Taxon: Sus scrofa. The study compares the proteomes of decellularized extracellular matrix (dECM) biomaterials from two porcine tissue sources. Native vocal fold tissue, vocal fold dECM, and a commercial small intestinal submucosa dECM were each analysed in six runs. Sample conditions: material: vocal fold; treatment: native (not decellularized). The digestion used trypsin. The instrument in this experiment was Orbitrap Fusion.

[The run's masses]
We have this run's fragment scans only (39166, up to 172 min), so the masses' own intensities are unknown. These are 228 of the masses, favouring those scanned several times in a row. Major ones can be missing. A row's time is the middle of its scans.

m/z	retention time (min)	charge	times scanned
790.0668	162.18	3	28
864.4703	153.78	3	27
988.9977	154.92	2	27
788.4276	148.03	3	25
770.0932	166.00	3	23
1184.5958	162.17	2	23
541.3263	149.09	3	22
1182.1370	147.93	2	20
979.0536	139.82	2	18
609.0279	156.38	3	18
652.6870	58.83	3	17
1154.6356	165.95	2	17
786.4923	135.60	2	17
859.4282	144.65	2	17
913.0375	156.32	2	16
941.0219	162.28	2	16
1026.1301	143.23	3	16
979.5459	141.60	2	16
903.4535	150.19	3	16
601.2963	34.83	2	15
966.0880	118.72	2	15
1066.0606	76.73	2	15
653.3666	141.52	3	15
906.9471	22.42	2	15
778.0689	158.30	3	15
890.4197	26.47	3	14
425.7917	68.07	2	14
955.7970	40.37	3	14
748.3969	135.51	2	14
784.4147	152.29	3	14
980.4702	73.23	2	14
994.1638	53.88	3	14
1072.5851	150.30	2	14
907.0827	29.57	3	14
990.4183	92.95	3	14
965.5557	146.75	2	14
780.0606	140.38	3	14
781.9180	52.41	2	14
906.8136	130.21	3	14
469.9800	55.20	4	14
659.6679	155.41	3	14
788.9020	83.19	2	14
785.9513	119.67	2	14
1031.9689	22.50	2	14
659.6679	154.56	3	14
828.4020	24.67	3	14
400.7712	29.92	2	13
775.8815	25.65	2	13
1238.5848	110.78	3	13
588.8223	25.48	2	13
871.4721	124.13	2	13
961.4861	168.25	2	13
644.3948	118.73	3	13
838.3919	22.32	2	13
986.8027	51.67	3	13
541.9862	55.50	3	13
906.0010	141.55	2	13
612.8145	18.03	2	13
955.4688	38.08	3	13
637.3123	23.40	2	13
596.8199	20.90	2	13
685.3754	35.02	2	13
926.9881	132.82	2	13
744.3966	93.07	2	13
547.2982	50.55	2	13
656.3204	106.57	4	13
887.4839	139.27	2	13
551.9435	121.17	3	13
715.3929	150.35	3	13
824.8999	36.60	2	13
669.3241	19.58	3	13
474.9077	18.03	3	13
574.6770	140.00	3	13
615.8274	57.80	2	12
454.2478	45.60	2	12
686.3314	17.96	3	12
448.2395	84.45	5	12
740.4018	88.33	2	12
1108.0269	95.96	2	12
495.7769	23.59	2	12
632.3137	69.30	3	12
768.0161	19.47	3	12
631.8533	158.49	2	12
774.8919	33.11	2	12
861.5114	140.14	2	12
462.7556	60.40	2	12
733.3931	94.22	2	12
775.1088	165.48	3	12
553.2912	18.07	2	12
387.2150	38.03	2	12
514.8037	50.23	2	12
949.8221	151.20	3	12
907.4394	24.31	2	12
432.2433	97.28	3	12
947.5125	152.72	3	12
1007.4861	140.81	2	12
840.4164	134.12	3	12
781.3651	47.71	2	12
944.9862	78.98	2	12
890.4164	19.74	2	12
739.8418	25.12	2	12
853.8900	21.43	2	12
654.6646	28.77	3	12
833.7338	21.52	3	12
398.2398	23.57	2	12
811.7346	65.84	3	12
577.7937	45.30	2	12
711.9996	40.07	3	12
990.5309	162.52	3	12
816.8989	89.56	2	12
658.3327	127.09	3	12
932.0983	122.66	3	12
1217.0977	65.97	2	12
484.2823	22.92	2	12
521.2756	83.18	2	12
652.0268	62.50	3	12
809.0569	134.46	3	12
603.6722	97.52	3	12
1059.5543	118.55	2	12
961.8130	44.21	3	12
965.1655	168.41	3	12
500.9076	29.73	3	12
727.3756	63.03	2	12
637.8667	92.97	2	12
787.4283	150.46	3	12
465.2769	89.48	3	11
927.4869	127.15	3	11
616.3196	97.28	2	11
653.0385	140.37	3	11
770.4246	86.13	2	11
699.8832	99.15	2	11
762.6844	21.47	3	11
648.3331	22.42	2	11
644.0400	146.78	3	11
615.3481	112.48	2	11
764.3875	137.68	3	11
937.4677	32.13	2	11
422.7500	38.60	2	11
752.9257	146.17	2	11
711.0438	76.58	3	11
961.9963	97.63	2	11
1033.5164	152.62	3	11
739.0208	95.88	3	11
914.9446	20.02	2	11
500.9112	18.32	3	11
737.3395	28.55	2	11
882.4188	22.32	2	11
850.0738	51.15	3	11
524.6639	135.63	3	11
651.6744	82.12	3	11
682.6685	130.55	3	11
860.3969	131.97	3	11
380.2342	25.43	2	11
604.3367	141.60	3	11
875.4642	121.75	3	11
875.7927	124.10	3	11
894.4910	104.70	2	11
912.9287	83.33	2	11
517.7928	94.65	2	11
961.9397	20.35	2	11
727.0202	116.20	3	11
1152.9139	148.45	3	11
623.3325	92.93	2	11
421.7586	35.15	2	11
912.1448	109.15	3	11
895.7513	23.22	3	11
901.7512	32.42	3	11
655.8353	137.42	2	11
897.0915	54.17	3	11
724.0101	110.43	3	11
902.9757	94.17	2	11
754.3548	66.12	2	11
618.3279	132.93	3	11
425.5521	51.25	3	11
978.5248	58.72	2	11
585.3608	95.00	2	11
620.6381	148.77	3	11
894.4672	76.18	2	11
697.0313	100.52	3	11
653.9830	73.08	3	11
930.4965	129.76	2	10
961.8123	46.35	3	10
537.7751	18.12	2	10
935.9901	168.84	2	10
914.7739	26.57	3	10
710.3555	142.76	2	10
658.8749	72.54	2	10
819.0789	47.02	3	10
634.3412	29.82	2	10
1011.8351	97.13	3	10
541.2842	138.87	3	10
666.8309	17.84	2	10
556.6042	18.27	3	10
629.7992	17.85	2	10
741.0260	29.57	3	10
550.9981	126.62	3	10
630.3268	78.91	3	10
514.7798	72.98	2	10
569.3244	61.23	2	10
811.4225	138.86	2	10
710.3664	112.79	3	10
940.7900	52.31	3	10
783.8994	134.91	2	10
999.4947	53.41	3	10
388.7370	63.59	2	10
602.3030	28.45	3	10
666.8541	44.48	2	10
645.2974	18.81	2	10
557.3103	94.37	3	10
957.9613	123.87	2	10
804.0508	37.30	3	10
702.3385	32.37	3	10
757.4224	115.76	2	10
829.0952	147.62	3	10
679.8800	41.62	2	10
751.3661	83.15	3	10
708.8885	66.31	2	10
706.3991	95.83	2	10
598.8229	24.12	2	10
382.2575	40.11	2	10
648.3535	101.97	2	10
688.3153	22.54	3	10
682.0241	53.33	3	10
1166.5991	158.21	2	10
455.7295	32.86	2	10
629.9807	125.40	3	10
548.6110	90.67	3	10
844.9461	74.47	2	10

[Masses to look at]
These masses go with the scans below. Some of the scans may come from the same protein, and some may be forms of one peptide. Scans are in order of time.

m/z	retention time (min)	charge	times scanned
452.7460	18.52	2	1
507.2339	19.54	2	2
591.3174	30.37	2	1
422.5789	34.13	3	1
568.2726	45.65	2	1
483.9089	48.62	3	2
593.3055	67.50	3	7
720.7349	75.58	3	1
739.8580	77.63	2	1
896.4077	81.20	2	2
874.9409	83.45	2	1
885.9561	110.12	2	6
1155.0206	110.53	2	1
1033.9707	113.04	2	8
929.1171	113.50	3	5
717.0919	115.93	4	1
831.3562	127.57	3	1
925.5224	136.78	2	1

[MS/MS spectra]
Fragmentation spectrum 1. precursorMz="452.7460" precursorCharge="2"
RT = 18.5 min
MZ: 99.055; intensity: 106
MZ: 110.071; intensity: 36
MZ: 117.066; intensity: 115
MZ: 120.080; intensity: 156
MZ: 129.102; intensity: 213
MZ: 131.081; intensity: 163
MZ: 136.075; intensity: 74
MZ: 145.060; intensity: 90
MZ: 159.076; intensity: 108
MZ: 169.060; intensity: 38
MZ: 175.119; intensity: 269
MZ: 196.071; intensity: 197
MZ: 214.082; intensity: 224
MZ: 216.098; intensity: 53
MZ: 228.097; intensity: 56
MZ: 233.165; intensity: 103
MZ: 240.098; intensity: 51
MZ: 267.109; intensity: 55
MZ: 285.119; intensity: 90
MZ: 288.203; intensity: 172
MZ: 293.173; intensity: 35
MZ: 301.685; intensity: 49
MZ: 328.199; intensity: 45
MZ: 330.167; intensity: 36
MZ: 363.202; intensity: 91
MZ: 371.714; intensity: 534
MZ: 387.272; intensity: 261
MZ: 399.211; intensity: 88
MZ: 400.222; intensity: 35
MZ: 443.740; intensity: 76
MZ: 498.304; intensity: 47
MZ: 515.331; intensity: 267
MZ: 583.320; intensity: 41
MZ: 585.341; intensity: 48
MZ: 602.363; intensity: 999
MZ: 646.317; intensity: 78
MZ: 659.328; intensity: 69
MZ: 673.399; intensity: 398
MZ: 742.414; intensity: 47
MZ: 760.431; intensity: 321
Peak labels: y1 +R 175.119 | y2 +L 288.203 | y3 +V 387.272 | y4 +Q 515.331 | y5 +S 602.363 | y5++ 301.685 | y6 +A 673.399 | y7 +S 760.431 | b2 +GS 145.060 | y4-NH3 498.304 | y5-NH3 585.341 | y5-NH3++ 293.173 | y6-H2O++ 328.199 | y7-H2O 742.414 | y7-H2O++ 371.714 | b3-H2O 214.082 | b4-H2O 285.119 | a2 117.066 | parent-H2O++ 443.740 | internal SA-CO 131.081 | internal SA 159.076 | internal SQ 216.098
Candidate sequences:
1. GSSASQVLR (99%)
Protein: Solute carrier family 25 member 3 (SLC25A3, A0A287BGP7)

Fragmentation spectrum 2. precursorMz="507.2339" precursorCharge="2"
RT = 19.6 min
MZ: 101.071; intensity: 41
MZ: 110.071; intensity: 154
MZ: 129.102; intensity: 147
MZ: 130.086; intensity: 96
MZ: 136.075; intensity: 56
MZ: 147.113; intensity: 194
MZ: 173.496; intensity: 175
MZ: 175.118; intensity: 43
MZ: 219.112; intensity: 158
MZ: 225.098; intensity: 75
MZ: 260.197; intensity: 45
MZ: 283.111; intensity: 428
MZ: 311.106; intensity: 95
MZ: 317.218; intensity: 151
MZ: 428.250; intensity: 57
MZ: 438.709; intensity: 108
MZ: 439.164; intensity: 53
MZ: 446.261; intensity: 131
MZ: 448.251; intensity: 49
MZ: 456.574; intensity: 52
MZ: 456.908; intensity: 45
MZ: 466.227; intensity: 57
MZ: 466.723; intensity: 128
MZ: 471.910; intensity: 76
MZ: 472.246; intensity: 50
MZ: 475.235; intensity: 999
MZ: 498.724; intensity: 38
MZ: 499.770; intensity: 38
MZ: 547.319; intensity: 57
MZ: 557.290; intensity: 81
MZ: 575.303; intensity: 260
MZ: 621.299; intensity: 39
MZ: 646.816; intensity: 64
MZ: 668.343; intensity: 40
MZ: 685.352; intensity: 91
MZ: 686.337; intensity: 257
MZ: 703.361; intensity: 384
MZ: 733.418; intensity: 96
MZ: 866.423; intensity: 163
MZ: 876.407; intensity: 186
Peak labels: y1 +K 147.113 | y2 +L 260.197 | y3 +G 317.218 | y4 +E 446.261 | y5 +E 575.303 | y6 +Q 703.361 | y7 +Y 866.423 | b2 +M(ox)Y 311.106 | b3 +Q 439.164 | y1-H2O 129.102 | y1-NH3 130.086 | y4-H2O 428.250 | y5-H2O 557.290 | y6-H2O 685.352 | y6-NH3 686.337 | a2 283.111 | parent-CH4SO++ 475.235 | parent-NH3++ 498.724 | imm(Q) 101.071 | imm(Y) 136.075
Candidate sequences:
1. M(ox)YQEEGLK (99%)
Protein: Solute carrier family 25 member 3 (SLC25A3, A0A287BGP7)

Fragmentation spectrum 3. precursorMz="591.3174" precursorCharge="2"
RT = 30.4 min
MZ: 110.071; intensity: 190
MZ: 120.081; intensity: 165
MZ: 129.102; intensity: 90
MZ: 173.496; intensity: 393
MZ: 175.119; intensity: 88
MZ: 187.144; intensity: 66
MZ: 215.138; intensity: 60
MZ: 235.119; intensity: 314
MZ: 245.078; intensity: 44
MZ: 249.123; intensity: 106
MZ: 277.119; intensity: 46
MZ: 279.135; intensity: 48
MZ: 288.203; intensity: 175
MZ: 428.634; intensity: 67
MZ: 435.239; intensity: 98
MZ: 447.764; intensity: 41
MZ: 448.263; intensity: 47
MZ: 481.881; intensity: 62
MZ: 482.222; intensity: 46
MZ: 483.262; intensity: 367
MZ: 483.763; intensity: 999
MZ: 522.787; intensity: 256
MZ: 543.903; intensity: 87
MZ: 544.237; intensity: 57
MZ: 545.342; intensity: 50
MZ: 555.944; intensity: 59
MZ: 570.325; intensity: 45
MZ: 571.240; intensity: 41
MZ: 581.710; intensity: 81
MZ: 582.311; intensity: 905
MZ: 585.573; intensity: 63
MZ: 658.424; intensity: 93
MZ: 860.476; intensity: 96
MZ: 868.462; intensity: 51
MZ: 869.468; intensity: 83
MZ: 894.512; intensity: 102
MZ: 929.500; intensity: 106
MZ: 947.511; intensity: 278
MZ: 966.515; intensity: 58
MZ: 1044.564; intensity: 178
Peak labels: y1 +R 175.119 | y2 +L 288.203 | y5 +GVT 545.342 | y6 +L 658.424 | y8 +SD 860.476 | y9 +S 947.511 | y10 +P 1044.564 | y10++ 522.787 | b2 +HP 235.119 | y9-H2O 929.500 | parent-H2O++ 582.311 | internal TL-CO 187.144 | internal TL 215.138 | imm(H) 110.071
Candidate sequences:
1. HPSSDLGVTLR (99%)
Protein: Leucocyte antigen 2/2(SLA-2/2) (SLA-2, Q9TSW1)

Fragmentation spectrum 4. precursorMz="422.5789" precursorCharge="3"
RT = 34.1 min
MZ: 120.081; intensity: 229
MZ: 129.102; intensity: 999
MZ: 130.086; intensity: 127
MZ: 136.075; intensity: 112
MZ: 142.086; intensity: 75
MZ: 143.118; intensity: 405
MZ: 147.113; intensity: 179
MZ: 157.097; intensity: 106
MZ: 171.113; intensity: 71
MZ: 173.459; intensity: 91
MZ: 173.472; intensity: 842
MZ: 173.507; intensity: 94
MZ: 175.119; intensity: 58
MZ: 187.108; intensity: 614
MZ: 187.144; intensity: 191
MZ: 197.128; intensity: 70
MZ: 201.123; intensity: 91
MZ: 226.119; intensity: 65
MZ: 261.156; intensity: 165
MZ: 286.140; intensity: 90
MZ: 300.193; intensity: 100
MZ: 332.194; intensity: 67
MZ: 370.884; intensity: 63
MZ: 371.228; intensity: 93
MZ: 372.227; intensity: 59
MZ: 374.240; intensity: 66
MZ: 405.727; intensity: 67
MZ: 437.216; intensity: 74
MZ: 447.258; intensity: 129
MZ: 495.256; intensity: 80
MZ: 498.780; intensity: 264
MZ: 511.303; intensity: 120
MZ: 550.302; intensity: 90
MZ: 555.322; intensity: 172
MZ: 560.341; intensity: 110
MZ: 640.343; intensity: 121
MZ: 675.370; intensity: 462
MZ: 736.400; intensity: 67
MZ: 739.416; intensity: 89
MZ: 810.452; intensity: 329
Peak labels: y1 +K 147.113 | y2 +N 261.156 | y3 +I 374.240 | y4 +H 511.303 | y5 +E 640.343 | y6 +V 739.416 | y7 +A 810.452 | y7++ 405.727 | y8++ +K(cm) 498.780 | y9++ +L 555.322 | b2 +GV 157.097 | y1-NH3 130.086 | a2 129.102 | internal LK(cm)A 371.228 | internal AVEH 437.216
Candidate sequences:
1. GVLK(cm)AVEHINK (75%)
2. something else (25%)
Protein: Beta-enolase (ENO3, Q1KYT0), if the peptide is right

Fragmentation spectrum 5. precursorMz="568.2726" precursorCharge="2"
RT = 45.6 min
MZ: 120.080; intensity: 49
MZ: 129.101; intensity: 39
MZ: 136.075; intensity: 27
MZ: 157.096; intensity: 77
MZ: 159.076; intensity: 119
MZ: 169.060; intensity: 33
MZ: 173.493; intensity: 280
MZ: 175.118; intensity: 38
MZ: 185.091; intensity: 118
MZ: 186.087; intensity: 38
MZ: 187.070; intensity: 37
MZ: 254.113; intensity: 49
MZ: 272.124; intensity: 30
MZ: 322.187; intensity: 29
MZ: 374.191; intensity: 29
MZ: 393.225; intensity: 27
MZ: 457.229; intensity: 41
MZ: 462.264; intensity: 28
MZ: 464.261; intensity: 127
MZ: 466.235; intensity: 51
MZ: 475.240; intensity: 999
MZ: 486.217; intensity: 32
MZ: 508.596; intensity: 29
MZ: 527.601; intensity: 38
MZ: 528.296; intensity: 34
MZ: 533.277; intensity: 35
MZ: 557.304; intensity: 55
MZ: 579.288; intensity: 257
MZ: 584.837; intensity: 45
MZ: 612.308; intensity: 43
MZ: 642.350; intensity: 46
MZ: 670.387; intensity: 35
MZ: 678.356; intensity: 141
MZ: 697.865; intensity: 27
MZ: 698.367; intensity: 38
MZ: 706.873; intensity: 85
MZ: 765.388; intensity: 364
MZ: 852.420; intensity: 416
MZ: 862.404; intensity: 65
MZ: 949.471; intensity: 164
Peak labels: y1 +R 175.118 | y2 +F 322.187 | y3 +A 393.225 | y4 +A 464.261 | y5 +D 579.288 | y6 +V 678.356 | y7 +S 765.388 | y8 +S 852.420 | y9 +P 949.471 | y9++ 475.240 | b2 +DA 187.070 | y7-H2O++ 374.191 | y9-H2O++ 466.235 | b2-H2O 169.060 | a2 159.076 | internal PS-CO 157.096 | internal PS 185.091 | internal PSS-H2O 254.113 | internal PSS 272.124 | internal PSSVD 486.217 | imm(F) 120.080
Candidate sequences:
1. DAPSSVDAAFR (99%)
Protein: Hemopexin (HPX, P50828) (or a close relative)

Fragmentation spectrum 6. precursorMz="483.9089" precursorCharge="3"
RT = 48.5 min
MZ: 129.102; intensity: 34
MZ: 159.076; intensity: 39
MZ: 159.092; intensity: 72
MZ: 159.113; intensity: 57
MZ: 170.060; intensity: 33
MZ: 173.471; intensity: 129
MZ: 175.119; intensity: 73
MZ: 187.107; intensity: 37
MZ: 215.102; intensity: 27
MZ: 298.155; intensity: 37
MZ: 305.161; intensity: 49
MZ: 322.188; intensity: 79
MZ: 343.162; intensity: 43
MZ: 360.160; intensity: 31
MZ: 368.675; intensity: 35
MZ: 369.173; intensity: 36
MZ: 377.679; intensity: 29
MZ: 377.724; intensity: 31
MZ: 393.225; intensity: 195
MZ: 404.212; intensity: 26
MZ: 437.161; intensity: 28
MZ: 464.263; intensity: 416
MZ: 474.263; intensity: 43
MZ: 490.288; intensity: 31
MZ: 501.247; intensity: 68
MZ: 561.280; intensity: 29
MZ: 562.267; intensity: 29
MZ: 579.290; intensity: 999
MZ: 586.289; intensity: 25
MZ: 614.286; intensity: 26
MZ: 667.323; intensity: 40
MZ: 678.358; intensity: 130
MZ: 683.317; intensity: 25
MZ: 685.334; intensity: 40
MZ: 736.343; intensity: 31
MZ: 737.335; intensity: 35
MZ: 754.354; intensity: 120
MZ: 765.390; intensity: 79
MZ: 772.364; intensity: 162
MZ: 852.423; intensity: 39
Against scan 5, this peptide measures about 314.17 Da heavier. Recurring here: that scan's y1, y2, y3, y4, y5, y6, y7 and y8. Moved by the same mass: that scan's b2 to 501.247 (b4 here).
Peak labels: y1 +R 175.119 | y2 +F 322.188 | y3 +A 393.225 | y4 +A 464.263 | y5 +D 579.290 | y6 +V 678.358 | y7 +S 765.390 | y8 +S 852.423 | b4 501.247 | b6 +PS 685.334 | b7 +S 772.364 | y2-NH3 305.161 | y5-H2O 561.280 | y5-NH3 562.267 | b2-NH3 298.155 | b6-H2O 667.323 | b7-H2O 754.354 | b7-H2O++ 377.679 | internal SV-CO 159.113 | internal SV 187.107 | internal VD 215.102 | internal APSS 343.162 | imm(W) 159.092
Candidate sequences:
1. WKDAPSSVDAAFR (99%)
Protein: Hemopexin (HPX, P50828) (or a close relative)

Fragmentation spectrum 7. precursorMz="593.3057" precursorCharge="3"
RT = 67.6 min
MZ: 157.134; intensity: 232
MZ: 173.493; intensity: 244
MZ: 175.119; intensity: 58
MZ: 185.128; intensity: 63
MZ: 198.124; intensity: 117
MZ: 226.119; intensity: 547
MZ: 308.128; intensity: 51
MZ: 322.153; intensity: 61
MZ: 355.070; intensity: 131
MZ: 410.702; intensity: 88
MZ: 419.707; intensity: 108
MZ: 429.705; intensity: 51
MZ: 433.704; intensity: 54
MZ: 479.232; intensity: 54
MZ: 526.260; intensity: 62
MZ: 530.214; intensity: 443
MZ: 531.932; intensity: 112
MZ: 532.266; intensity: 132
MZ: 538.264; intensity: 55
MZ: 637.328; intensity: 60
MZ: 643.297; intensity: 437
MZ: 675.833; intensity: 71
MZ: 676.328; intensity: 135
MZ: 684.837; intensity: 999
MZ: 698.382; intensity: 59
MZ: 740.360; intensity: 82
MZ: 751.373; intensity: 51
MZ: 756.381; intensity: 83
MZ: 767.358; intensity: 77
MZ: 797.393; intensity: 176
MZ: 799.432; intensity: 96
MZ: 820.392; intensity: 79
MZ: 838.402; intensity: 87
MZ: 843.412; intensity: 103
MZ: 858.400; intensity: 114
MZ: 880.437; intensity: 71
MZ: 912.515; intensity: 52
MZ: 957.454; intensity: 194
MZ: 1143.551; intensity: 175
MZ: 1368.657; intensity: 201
Peak labels: y1 +R 175.119 | y4 +GC(cm)H 530.214 | y5 +L 643.297 | y5++ 322.153 | y6 +L 756.381 | y7 +S 843.412 | y8 +N 957.454 | y8++ 479.232 | y10 +SV 1143.551 | y12 +PQ 1368.657 | y12++ 684.837 | y14++ +PQ 797.393 | y14+++ 531.932 | b2 +AL 185.128 | y12-H2O++ 675.833 | y12-NH3++ 676.328 | y13-NH3++ 740.360 | a2 157.134 | internal PQ-CO 198.124 | internal PQ 226.119 | internal PQSVN 526.260 | internal PQPQS 538.264 | internal PQPQSV 637.328 | y14+++ iso1 532.266
Candidate sequences:
1. ALPQPQSVNSLLGC(cm)HR (99%)
Protein: Hemopexin (HPX, P50828)

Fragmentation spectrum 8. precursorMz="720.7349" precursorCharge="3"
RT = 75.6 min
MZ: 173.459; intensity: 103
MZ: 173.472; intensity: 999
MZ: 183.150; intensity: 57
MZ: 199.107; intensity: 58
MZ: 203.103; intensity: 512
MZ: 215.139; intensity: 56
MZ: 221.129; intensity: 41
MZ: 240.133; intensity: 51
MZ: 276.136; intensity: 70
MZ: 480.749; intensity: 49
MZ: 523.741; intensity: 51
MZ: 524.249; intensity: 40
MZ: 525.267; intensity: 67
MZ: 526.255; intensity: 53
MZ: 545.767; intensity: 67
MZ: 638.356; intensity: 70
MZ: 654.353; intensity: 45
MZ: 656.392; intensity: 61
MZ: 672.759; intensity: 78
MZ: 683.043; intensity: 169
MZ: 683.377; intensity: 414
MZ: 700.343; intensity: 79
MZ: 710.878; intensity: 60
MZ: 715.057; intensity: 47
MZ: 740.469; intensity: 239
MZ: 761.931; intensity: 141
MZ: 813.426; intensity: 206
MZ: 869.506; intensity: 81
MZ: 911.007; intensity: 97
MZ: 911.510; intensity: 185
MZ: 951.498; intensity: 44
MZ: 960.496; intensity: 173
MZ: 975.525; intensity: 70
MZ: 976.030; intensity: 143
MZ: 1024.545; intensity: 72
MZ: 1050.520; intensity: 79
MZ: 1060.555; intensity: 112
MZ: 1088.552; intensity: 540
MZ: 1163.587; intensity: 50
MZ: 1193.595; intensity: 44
Peak labels: y8 740.469 | y9 +E 869.506 | y15++ 761.931 | y18++ +GQL 911.007 | y19++ +E 975.525 | y20+++ +P 683.043 | b5 525.267 | b6 +L 638.356 | b10 1050.520 | b11 +L 1163.587 | b13++ +KE 710.878 | a2 183.150 | parent-NH3+++ 715.057 | y18++ iso1 911.510 | y19++ iso1 976.030
Candidate sequences:
1. LPEGQLPDAELKEPAAGIALK (90%)
Protein: PDZ domain-containing protein (A0A8D0N783)

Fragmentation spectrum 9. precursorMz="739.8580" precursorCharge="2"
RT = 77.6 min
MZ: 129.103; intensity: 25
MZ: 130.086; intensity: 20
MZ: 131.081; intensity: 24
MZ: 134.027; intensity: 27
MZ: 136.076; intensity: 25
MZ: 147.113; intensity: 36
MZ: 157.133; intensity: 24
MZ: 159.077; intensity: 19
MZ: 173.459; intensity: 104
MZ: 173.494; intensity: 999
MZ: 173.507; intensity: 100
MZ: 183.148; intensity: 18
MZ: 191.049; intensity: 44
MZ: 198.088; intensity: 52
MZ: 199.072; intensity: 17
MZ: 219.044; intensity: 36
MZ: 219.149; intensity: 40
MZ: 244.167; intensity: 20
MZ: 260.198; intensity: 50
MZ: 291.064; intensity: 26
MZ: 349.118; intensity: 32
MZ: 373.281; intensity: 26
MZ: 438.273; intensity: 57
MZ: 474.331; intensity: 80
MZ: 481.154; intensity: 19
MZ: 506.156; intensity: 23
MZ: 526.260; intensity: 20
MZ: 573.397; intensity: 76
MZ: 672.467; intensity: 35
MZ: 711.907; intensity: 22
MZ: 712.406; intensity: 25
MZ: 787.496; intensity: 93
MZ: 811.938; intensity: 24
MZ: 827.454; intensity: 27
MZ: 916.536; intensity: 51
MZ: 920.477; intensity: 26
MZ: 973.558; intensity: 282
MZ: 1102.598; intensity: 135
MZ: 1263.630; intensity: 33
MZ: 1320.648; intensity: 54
Peak labels: y1 +K 147.113 | y2 +L 260.198 | y3 +L 373.281 | y4 +T 474.331 | y5 +V 573.397 | y6 +V 672.467 | y7 +D 787.496 | y8 +E 916.536 | y9 +G 973.558 | y10 +E 1102.598 | y11 +C(cm) 1263.630 | y12 +G 1320.648 | b2 +AS 159.077 | b5 +GC(cm)E 506.156 | y1-H2O 129.103 | y1-NH3 130.086 | b3-H2O 198.088 | a2 131.081
Candidate sequences:
1. ASGC(cm)EGEDVVTLLK (99%)
Protein: Hexokinase-2 (HK2, Q1W674)

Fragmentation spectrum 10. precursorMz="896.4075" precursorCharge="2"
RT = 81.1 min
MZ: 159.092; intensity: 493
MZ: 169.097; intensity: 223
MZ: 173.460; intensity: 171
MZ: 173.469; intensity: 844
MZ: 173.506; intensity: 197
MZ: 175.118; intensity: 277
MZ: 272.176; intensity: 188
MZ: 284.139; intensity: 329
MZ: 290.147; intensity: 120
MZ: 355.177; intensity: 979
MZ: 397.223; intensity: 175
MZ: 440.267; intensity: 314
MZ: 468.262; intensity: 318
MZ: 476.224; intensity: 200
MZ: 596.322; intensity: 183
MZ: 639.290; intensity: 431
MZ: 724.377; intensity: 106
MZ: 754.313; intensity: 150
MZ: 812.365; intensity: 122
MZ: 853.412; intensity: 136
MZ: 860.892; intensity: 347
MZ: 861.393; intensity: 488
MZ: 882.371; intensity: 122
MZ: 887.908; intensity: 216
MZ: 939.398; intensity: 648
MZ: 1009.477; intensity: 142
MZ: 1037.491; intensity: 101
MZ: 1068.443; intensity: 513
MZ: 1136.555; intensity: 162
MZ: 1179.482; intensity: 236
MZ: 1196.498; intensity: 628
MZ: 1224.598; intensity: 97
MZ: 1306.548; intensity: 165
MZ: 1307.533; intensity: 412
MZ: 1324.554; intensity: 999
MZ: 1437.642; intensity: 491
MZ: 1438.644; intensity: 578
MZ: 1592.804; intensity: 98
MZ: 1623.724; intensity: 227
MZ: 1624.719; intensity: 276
Peak labels: y1 +R 175.118 | y2 +D 290.147 | y3 +W 476.224 | y4 +Y 639.290 | y5 +D 754.313 | y6 +Q 882.371 | y7 +G 939.398 | y8 +E 1068.443 | y9 +Q 1196.498 | y10 +Q 1324.554 | y11 +I 1437.642 | y12 +W 1623.724 | y12++ 812.365 | y13++ +P 860.892 | b2 +AP 169.097 | b3 +W 355.177 | b4 +I 468.262 | b5 +Q 596.322 | b6 +Q 724.377 | b7 +E 853.412 | y9-NH3 1179.482 | y10-H2O 1306.548 | y10-NH3 1307.533 | a4 440.267 | parent-NH3++ 887.908 | internal PW 284.139 | internal PWI 397.223 | imm(W) 159.092 | y13++ iso1 861.393 | y11 iso1 1438.644 | y12 iso1 1624.719
Candidate sequences:
1. APWIQQEGQDYWDR (99%)
Protein: Leucocyte antigen 2/2(SLA-2/2) (SLA-2, Q9TSW1)

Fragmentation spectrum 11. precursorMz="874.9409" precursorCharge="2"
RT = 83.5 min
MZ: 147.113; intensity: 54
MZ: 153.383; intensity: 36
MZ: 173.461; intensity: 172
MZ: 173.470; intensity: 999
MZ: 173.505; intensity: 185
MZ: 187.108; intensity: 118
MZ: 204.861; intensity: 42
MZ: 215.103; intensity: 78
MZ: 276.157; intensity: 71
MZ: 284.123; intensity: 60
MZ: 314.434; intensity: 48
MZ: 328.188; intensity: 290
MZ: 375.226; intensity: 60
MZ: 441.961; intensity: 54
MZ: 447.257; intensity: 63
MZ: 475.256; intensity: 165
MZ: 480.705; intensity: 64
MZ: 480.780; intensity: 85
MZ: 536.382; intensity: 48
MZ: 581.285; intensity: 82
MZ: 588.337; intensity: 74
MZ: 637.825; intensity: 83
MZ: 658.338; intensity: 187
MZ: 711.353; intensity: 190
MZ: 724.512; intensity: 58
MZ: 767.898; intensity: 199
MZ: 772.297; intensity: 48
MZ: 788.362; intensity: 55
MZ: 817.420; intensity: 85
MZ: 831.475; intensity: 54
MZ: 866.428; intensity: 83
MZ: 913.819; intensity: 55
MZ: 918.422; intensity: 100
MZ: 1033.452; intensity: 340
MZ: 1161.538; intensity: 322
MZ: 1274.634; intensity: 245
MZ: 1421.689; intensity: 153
Peak labels: y1 +K 147.113 | y2 +E 276.157 | y3 +V 375.226 | y6 +GPE 658.338 | y8 +C(cm)V 918.422 | y9 +D 1033.452 | y10 +K 1161.538 | y10++ 581.285 | y11 +L 1274.634 | y11++ 637.825 | y12 +F 1421.689 | y12++ 711.353 | y13++ +L 767.898 | y14++ +V 817.420 | b2 +DV 215.103 | b3 +L 328.188 | b4 +F 475.256 | b5 +L 588.337 | b7 +KD 831.475 | a2 187.108 | parent-NH3++ 866.428 | internal GPE 284.123
Candidate sequences:
1. DVLFLKDC(cm)VGPEVEK (99%)
Protein: Phosphoglycerate kinase 1 (PGK1, Q7SIB7)

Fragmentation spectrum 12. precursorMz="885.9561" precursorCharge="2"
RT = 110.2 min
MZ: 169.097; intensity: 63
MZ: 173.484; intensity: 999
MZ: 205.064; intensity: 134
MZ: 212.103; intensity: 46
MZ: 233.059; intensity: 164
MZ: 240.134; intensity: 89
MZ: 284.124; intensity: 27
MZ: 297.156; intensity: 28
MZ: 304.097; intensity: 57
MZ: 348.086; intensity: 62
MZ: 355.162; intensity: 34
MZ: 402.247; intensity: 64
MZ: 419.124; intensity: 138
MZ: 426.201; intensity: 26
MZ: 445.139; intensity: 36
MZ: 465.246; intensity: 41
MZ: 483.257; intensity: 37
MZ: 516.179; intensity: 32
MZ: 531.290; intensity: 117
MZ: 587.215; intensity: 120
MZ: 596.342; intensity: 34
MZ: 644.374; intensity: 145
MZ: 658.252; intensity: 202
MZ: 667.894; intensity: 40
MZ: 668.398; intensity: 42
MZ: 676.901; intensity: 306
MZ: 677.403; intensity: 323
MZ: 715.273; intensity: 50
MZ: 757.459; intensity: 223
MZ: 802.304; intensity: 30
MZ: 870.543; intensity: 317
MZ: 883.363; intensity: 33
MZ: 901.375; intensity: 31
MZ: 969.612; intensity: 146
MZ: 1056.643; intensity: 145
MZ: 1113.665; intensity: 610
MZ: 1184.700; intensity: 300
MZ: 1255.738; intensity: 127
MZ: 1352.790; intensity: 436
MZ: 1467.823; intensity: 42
Peak labels: y3 +NLR 402.247 | y4 +E 531.290 | y5 +L 644.374 | y6 +L 757.459 | y7 +I 870.543 | y8 +V 969.612 | y9 +S 1056.643 | y10 +G 1113.665 | y11 +A 1184.700 | y12 +A 1255.738 | y13 +P 1352.790 | y13++ 676.901 | y14 +D 1467.823 | b2 +AC(cm) 233.059 | b3 +A 304.097 | b4 +D 419.124 | b5 +P 516.179 | b6 +A 587.215 | b7 +A 658.252 | b8 +G 715.273 | b9 +S 802.304 | b10 +V 901.375 | y13-H2O++ 667.894 | b10-H2O 883.363 | a2 205.064 | internal PA 169.097 | internal PAA 240.134 | internal ADP 284.124 | internal PAAG 297.156 | internal C(cm)AD 348.086 | internal ADPA 355.162 | internal C(cm)ADP 445.139 | internal PAAGSV 483.257 | y13-H2O++ iso1 668.398 | y13++ iso1 677.403
Candidate sequences:
1. AC(cm)ADPAAGSVILLENLR (99%)
Protein: Phosphoglycerate kinase 1 (PGK1, Q7SIB7)

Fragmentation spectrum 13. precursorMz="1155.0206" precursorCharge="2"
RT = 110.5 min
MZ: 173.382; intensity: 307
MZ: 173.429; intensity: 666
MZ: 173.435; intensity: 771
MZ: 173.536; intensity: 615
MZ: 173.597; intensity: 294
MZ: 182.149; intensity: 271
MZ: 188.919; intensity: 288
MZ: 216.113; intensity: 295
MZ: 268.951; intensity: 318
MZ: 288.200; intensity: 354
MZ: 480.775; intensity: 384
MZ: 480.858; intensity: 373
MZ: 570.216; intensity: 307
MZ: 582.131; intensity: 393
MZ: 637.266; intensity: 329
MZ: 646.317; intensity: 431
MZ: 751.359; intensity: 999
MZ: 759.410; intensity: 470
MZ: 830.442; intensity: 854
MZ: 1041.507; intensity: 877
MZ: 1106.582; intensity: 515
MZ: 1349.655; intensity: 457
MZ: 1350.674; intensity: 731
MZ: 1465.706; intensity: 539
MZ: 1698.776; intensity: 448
Peak labels: y2 +LR 288.200 | y5 +NED 646.317 | y6 +L 759.410 | y7 +A 830.442 | y9 +YL 1106.582 | y12 +GAD 1349.655 | y15 +AYD 1698.776
Candidate sequences:
1. GYDQFAYDGADYLALNEDLR (90%)
Protein: a variant or close relative of Leucocyte antigen 2/2(SLA-2/2) (SLA-2, Q9TSW1)

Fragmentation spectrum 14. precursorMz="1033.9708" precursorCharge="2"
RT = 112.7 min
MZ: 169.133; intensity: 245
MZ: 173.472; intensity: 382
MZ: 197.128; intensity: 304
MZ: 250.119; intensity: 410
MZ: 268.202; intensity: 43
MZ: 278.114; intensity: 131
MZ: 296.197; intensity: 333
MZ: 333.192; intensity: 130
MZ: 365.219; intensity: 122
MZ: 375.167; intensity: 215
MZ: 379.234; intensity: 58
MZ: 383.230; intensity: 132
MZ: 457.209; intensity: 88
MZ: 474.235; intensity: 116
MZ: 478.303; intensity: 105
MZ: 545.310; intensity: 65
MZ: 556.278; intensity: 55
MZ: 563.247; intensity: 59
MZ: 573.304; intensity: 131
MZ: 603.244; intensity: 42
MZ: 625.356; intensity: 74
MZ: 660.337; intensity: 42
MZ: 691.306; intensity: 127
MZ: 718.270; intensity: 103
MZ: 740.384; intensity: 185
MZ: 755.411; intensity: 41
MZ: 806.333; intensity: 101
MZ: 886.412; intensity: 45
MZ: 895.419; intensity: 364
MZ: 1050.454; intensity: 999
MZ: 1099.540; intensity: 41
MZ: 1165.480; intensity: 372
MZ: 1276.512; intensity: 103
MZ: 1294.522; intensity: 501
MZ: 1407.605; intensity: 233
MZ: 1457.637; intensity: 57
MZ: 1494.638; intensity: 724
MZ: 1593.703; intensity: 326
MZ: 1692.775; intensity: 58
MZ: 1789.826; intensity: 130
Peak labels: y2 +WK 333.192 | y4 +DD 563.247 | y5 +Q 691.306 | y6 +D 806.333 | y8 +PF 1050.454 | y9 +D 1165.480 | y10 +E 1294.522 | y11 +I 1407.605 | y12 +S 1494.638 | y13 +V 1593.703 | y14 +V 1692.775 | y15 +P 1789.826 | y15++ 895.419 | b2 +NY 278.114 | b3 +P 375.167 | b4 +V 474.235 | b5 +V 573.304 | b6 +S 660.337 | y10-H2O 1276.512 | y15-H2O++ 886.412 | b4-NH3 457.209 | b5-NH3 556.278 | b7-H2O 755.411 | a2 250.119 | a5 545.310 | internal PV-CO 169.133 | internal PV 197.128 | internal PVV 296.197 | internal PVVS 383.230 | internal PFDQD 603.244 | internal PVVSIE 625.356 | internal PFDQDD 718.270
Candidate sequences:
1. NYPVVSIEDPFDQDDWK (99%)
Protein: Beta-enolase (ENO3, Q1KYT0)

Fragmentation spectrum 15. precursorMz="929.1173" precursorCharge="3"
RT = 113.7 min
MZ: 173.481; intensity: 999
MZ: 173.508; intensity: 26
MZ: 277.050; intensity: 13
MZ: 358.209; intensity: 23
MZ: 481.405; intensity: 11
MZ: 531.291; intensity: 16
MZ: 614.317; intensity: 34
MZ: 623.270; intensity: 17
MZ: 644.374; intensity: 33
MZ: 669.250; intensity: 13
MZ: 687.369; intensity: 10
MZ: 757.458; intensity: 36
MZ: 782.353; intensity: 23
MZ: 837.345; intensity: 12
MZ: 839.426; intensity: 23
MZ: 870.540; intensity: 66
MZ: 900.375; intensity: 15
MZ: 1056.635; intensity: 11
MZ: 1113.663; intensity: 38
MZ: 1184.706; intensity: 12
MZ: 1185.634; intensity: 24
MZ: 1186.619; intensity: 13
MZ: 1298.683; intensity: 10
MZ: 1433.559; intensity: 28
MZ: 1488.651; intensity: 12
Compared with scan 12, the neutral mass is about 1014.43 Da heavier. Recurring here: scan 12's y4, y5, y6, y7, y9, y10 and y11. Shifted by that mass: scan 12's b4 to 1433.559 (b13 here).
Peak labels: y4 531.291 | y5 +L 644.374 | y6 +L 757.458 | y7 +I 870.540 | y9 +SV 1056.635 | y10 +G 1113.663 | y11 +A 1184.706 | b2 +DC(cm) 277.050 | b13 1433.559
Candidate sequences:
1. DC(cm)VGPEVEKAC(cm)ADPAAGSVILLENLR (90%)
Protein: Phosphoglycerate kinase 1 (PGK1, Q7SIB7)

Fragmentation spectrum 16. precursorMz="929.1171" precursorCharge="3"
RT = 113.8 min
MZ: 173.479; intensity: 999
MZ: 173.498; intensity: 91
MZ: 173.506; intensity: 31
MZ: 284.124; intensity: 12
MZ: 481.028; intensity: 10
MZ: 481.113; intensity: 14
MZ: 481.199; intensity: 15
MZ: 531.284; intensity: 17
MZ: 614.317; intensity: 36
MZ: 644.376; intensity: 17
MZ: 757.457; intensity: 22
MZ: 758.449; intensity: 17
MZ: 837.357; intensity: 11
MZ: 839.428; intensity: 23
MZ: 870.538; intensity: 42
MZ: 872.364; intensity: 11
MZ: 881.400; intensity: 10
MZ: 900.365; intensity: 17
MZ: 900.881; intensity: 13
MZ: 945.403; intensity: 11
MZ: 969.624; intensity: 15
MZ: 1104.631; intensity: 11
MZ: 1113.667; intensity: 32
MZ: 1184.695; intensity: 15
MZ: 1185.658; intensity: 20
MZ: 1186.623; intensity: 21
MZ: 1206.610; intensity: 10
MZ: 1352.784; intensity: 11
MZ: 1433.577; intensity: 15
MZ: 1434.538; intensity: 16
The same precursor as scan 15 and at about the same time. Shared peaks include scan 15's b13, y4, y5, y6, y7, y10 and y11.
Peak labels: y4 531.284 | y5 +L 644.376 | y6 +L 757.457 | y7 +I 870.538 | y8 +V 969.624 | y10 +GS 1113.667 | y11 +A 1184.695 | y13 +PA 1352.784 | b13 1433.577 | b18-NH3++ 900.365
Candidate sequences:
1. DC(cm)VGPEVEKAC(cm)ADPAAGSVILLENLR (90%)
Protein: Phosphoglycerate kinase 1 (PGK1, Q7SIB7)

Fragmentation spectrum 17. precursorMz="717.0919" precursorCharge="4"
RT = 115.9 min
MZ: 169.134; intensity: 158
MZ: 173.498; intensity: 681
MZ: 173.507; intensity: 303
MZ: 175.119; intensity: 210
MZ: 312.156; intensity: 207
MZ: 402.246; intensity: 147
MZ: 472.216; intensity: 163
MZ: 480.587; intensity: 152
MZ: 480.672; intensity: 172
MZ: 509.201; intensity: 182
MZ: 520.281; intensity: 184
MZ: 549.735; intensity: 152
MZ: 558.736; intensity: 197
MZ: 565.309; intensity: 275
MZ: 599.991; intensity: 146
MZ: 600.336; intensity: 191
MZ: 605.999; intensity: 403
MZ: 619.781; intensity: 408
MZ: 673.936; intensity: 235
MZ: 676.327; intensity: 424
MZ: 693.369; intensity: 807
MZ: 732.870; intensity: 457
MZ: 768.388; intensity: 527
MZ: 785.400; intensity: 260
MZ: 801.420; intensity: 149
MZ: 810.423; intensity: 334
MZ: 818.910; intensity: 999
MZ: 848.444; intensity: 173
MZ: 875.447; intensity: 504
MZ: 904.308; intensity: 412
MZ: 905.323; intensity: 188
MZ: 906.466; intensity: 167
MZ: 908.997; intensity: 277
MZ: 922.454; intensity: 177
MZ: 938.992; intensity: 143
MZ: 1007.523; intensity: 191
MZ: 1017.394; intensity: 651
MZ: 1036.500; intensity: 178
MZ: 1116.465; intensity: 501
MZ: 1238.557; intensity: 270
Peak labels: y1 +R 175.119 | y7 785.400 | y8 +H 922.454 | y9 +N 1036.500 | y11 +SD 1238.557 | y11++ 619.781 | y12++ +L 676.327 | y13++ +L 732.870 | y14++ +A 768.388 | y15++ +T 818.910 | y16++ +L 875.447 | b8 904.308 | b9 +L 1017.394 | b9++ 509.201 | b10 +V 1116.465 | b10++ 558.736 | b10-H2O++ 549.735
Candidate sequences:
1. GDDRC(cm)SPDLVLTALLSDNHGATYAFR (90%)
Protein: Hemopexin (HPX, P50828)

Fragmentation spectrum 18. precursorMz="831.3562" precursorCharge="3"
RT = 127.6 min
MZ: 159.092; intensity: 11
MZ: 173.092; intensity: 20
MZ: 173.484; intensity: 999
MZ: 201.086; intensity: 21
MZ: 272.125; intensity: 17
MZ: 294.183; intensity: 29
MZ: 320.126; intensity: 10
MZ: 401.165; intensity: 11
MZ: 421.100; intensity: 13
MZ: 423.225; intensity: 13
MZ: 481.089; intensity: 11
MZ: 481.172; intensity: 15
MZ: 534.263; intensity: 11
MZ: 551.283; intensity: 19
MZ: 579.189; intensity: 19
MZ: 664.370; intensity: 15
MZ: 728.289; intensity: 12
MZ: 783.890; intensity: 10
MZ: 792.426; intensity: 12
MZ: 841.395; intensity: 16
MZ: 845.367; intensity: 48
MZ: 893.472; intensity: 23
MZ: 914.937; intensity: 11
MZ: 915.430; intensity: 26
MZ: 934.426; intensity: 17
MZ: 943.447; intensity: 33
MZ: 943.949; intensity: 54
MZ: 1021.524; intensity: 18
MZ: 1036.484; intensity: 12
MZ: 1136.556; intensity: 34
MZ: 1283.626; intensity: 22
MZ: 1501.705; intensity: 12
Peak labels: y2 +FK 294.183 | y14++ 783.890 | y15++ +D 841.395 | y16++ +F 914.937 | y17++ +G 943.447 | y18++ +W 1036.484 | b4 421.100 | imm(W) 159.092 | y17++ iso1 943.949
Candidate sequences:
1. C(cm)SDGWGFDASTLDEHGAMLFFK (90%)
Protein: Hemopexin (HPX, P50828)

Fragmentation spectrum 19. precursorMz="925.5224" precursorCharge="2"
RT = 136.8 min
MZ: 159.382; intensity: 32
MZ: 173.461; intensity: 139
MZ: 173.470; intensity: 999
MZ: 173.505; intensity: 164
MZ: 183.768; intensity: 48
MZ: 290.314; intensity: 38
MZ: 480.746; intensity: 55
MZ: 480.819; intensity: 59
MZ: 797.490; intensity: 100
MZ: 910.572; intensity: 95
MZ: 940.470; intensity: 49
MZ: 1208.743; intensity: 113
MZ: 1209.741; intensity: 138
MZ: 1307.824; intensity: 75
Peak labels: y7 797.490 | y8 +L 910.572 | y11 +GQL 1208.743 | y12 +V 1307.824 | b10 940.470 | y11 iso1 1209.741
Candidate sequences:
1. GGVEEAVGQLLPELAVLR (60%)
2. something else (40%)
Protein: Envoplakin (EVPL, A0A8D0S2A0), if the peptide is right

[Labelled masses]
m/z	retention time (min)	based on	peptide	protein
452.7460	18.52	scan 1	GSSASQVLR	SLC25A3
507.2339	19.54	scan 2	M(ox)YQEEGLK	SLC25A3
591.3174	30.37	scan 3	HPSSDLGVTLR	SLA-2
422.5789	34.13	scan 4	GVLK(cm)AVEHINK (uncertain)	ENO3, if the peptide is right
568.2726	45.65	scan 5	DAPSSVDAAFR	HPX (or a close relative)
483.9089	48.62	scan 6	WKDAPSSVDAAFR	HPX (or a close relative)
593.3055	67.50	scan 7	ALPQPQSVNSLLGC(cm)HR	HPX
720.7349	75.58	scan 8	LPEGQLPDAELKEPAAGIALK	PDZ domain-containing protein (A0A8D0N783)
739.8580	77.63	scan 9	ASGC(cm)EGEDVVTLLK	HK2
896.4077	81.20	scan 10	APWIQQEGQDYWDR	SLA-2
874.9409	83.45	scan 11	DVLFLKDC(cm)VGPEVEK	PGK1
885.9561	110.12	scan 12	AC(cm)ADPAAGSVILLENLR	PGK1
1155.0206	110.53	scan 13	GYDQFAYDGADYLALNEDLR	a variant or close relative of SLA-2
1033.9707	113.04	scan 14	NYPVVSIEDPFDQDDWK	ENO3
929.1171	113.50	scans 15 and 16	DC(cm)VGPEVEKAC(cm)ADPAAGSVILLENLR	PGK1
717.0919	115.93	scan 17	GDDRC(cm)SPDLVLTALLSDNHGATYAFR	HPX
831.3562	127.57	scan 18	C(cm)SDGWGFDASTLDEHGAMLFFK	HPX
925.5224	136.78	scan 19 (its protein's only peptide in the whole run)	GGVEEAVGQLLPELAVLR (uncertain)	EVPL, if the peptide is right (rests on one peptide)

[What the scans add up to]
- Scans 1 and 2: 2 peptides of Solute carrier family 25 member 3 (SLC25A3, A0A287BGP7). These scans cover residues 252-259 and 341-349 of its 413 residues.
- Scans 3, 10 and 13: 3 peptides of Leucocyte antigen 2/2(SLA-2/2) (SLA-2, Q9TSW1) or of its close relatives.
- Scans 5, 6, 7, 17 and 18: 5 peptides of Hemopexin (HPX, P50828). These scans cover residues 52-73, 92-104, 246-271 and 440-455 of its 459 residues. 2 of the peptides could also come from a close relative.
- Scans 11, 12, 15 and 16: 3 peptides of Phosphoglycerate kinase 1 (PGK1, Q7SIB7). These scans cover residues 92-123 of its 417 residues.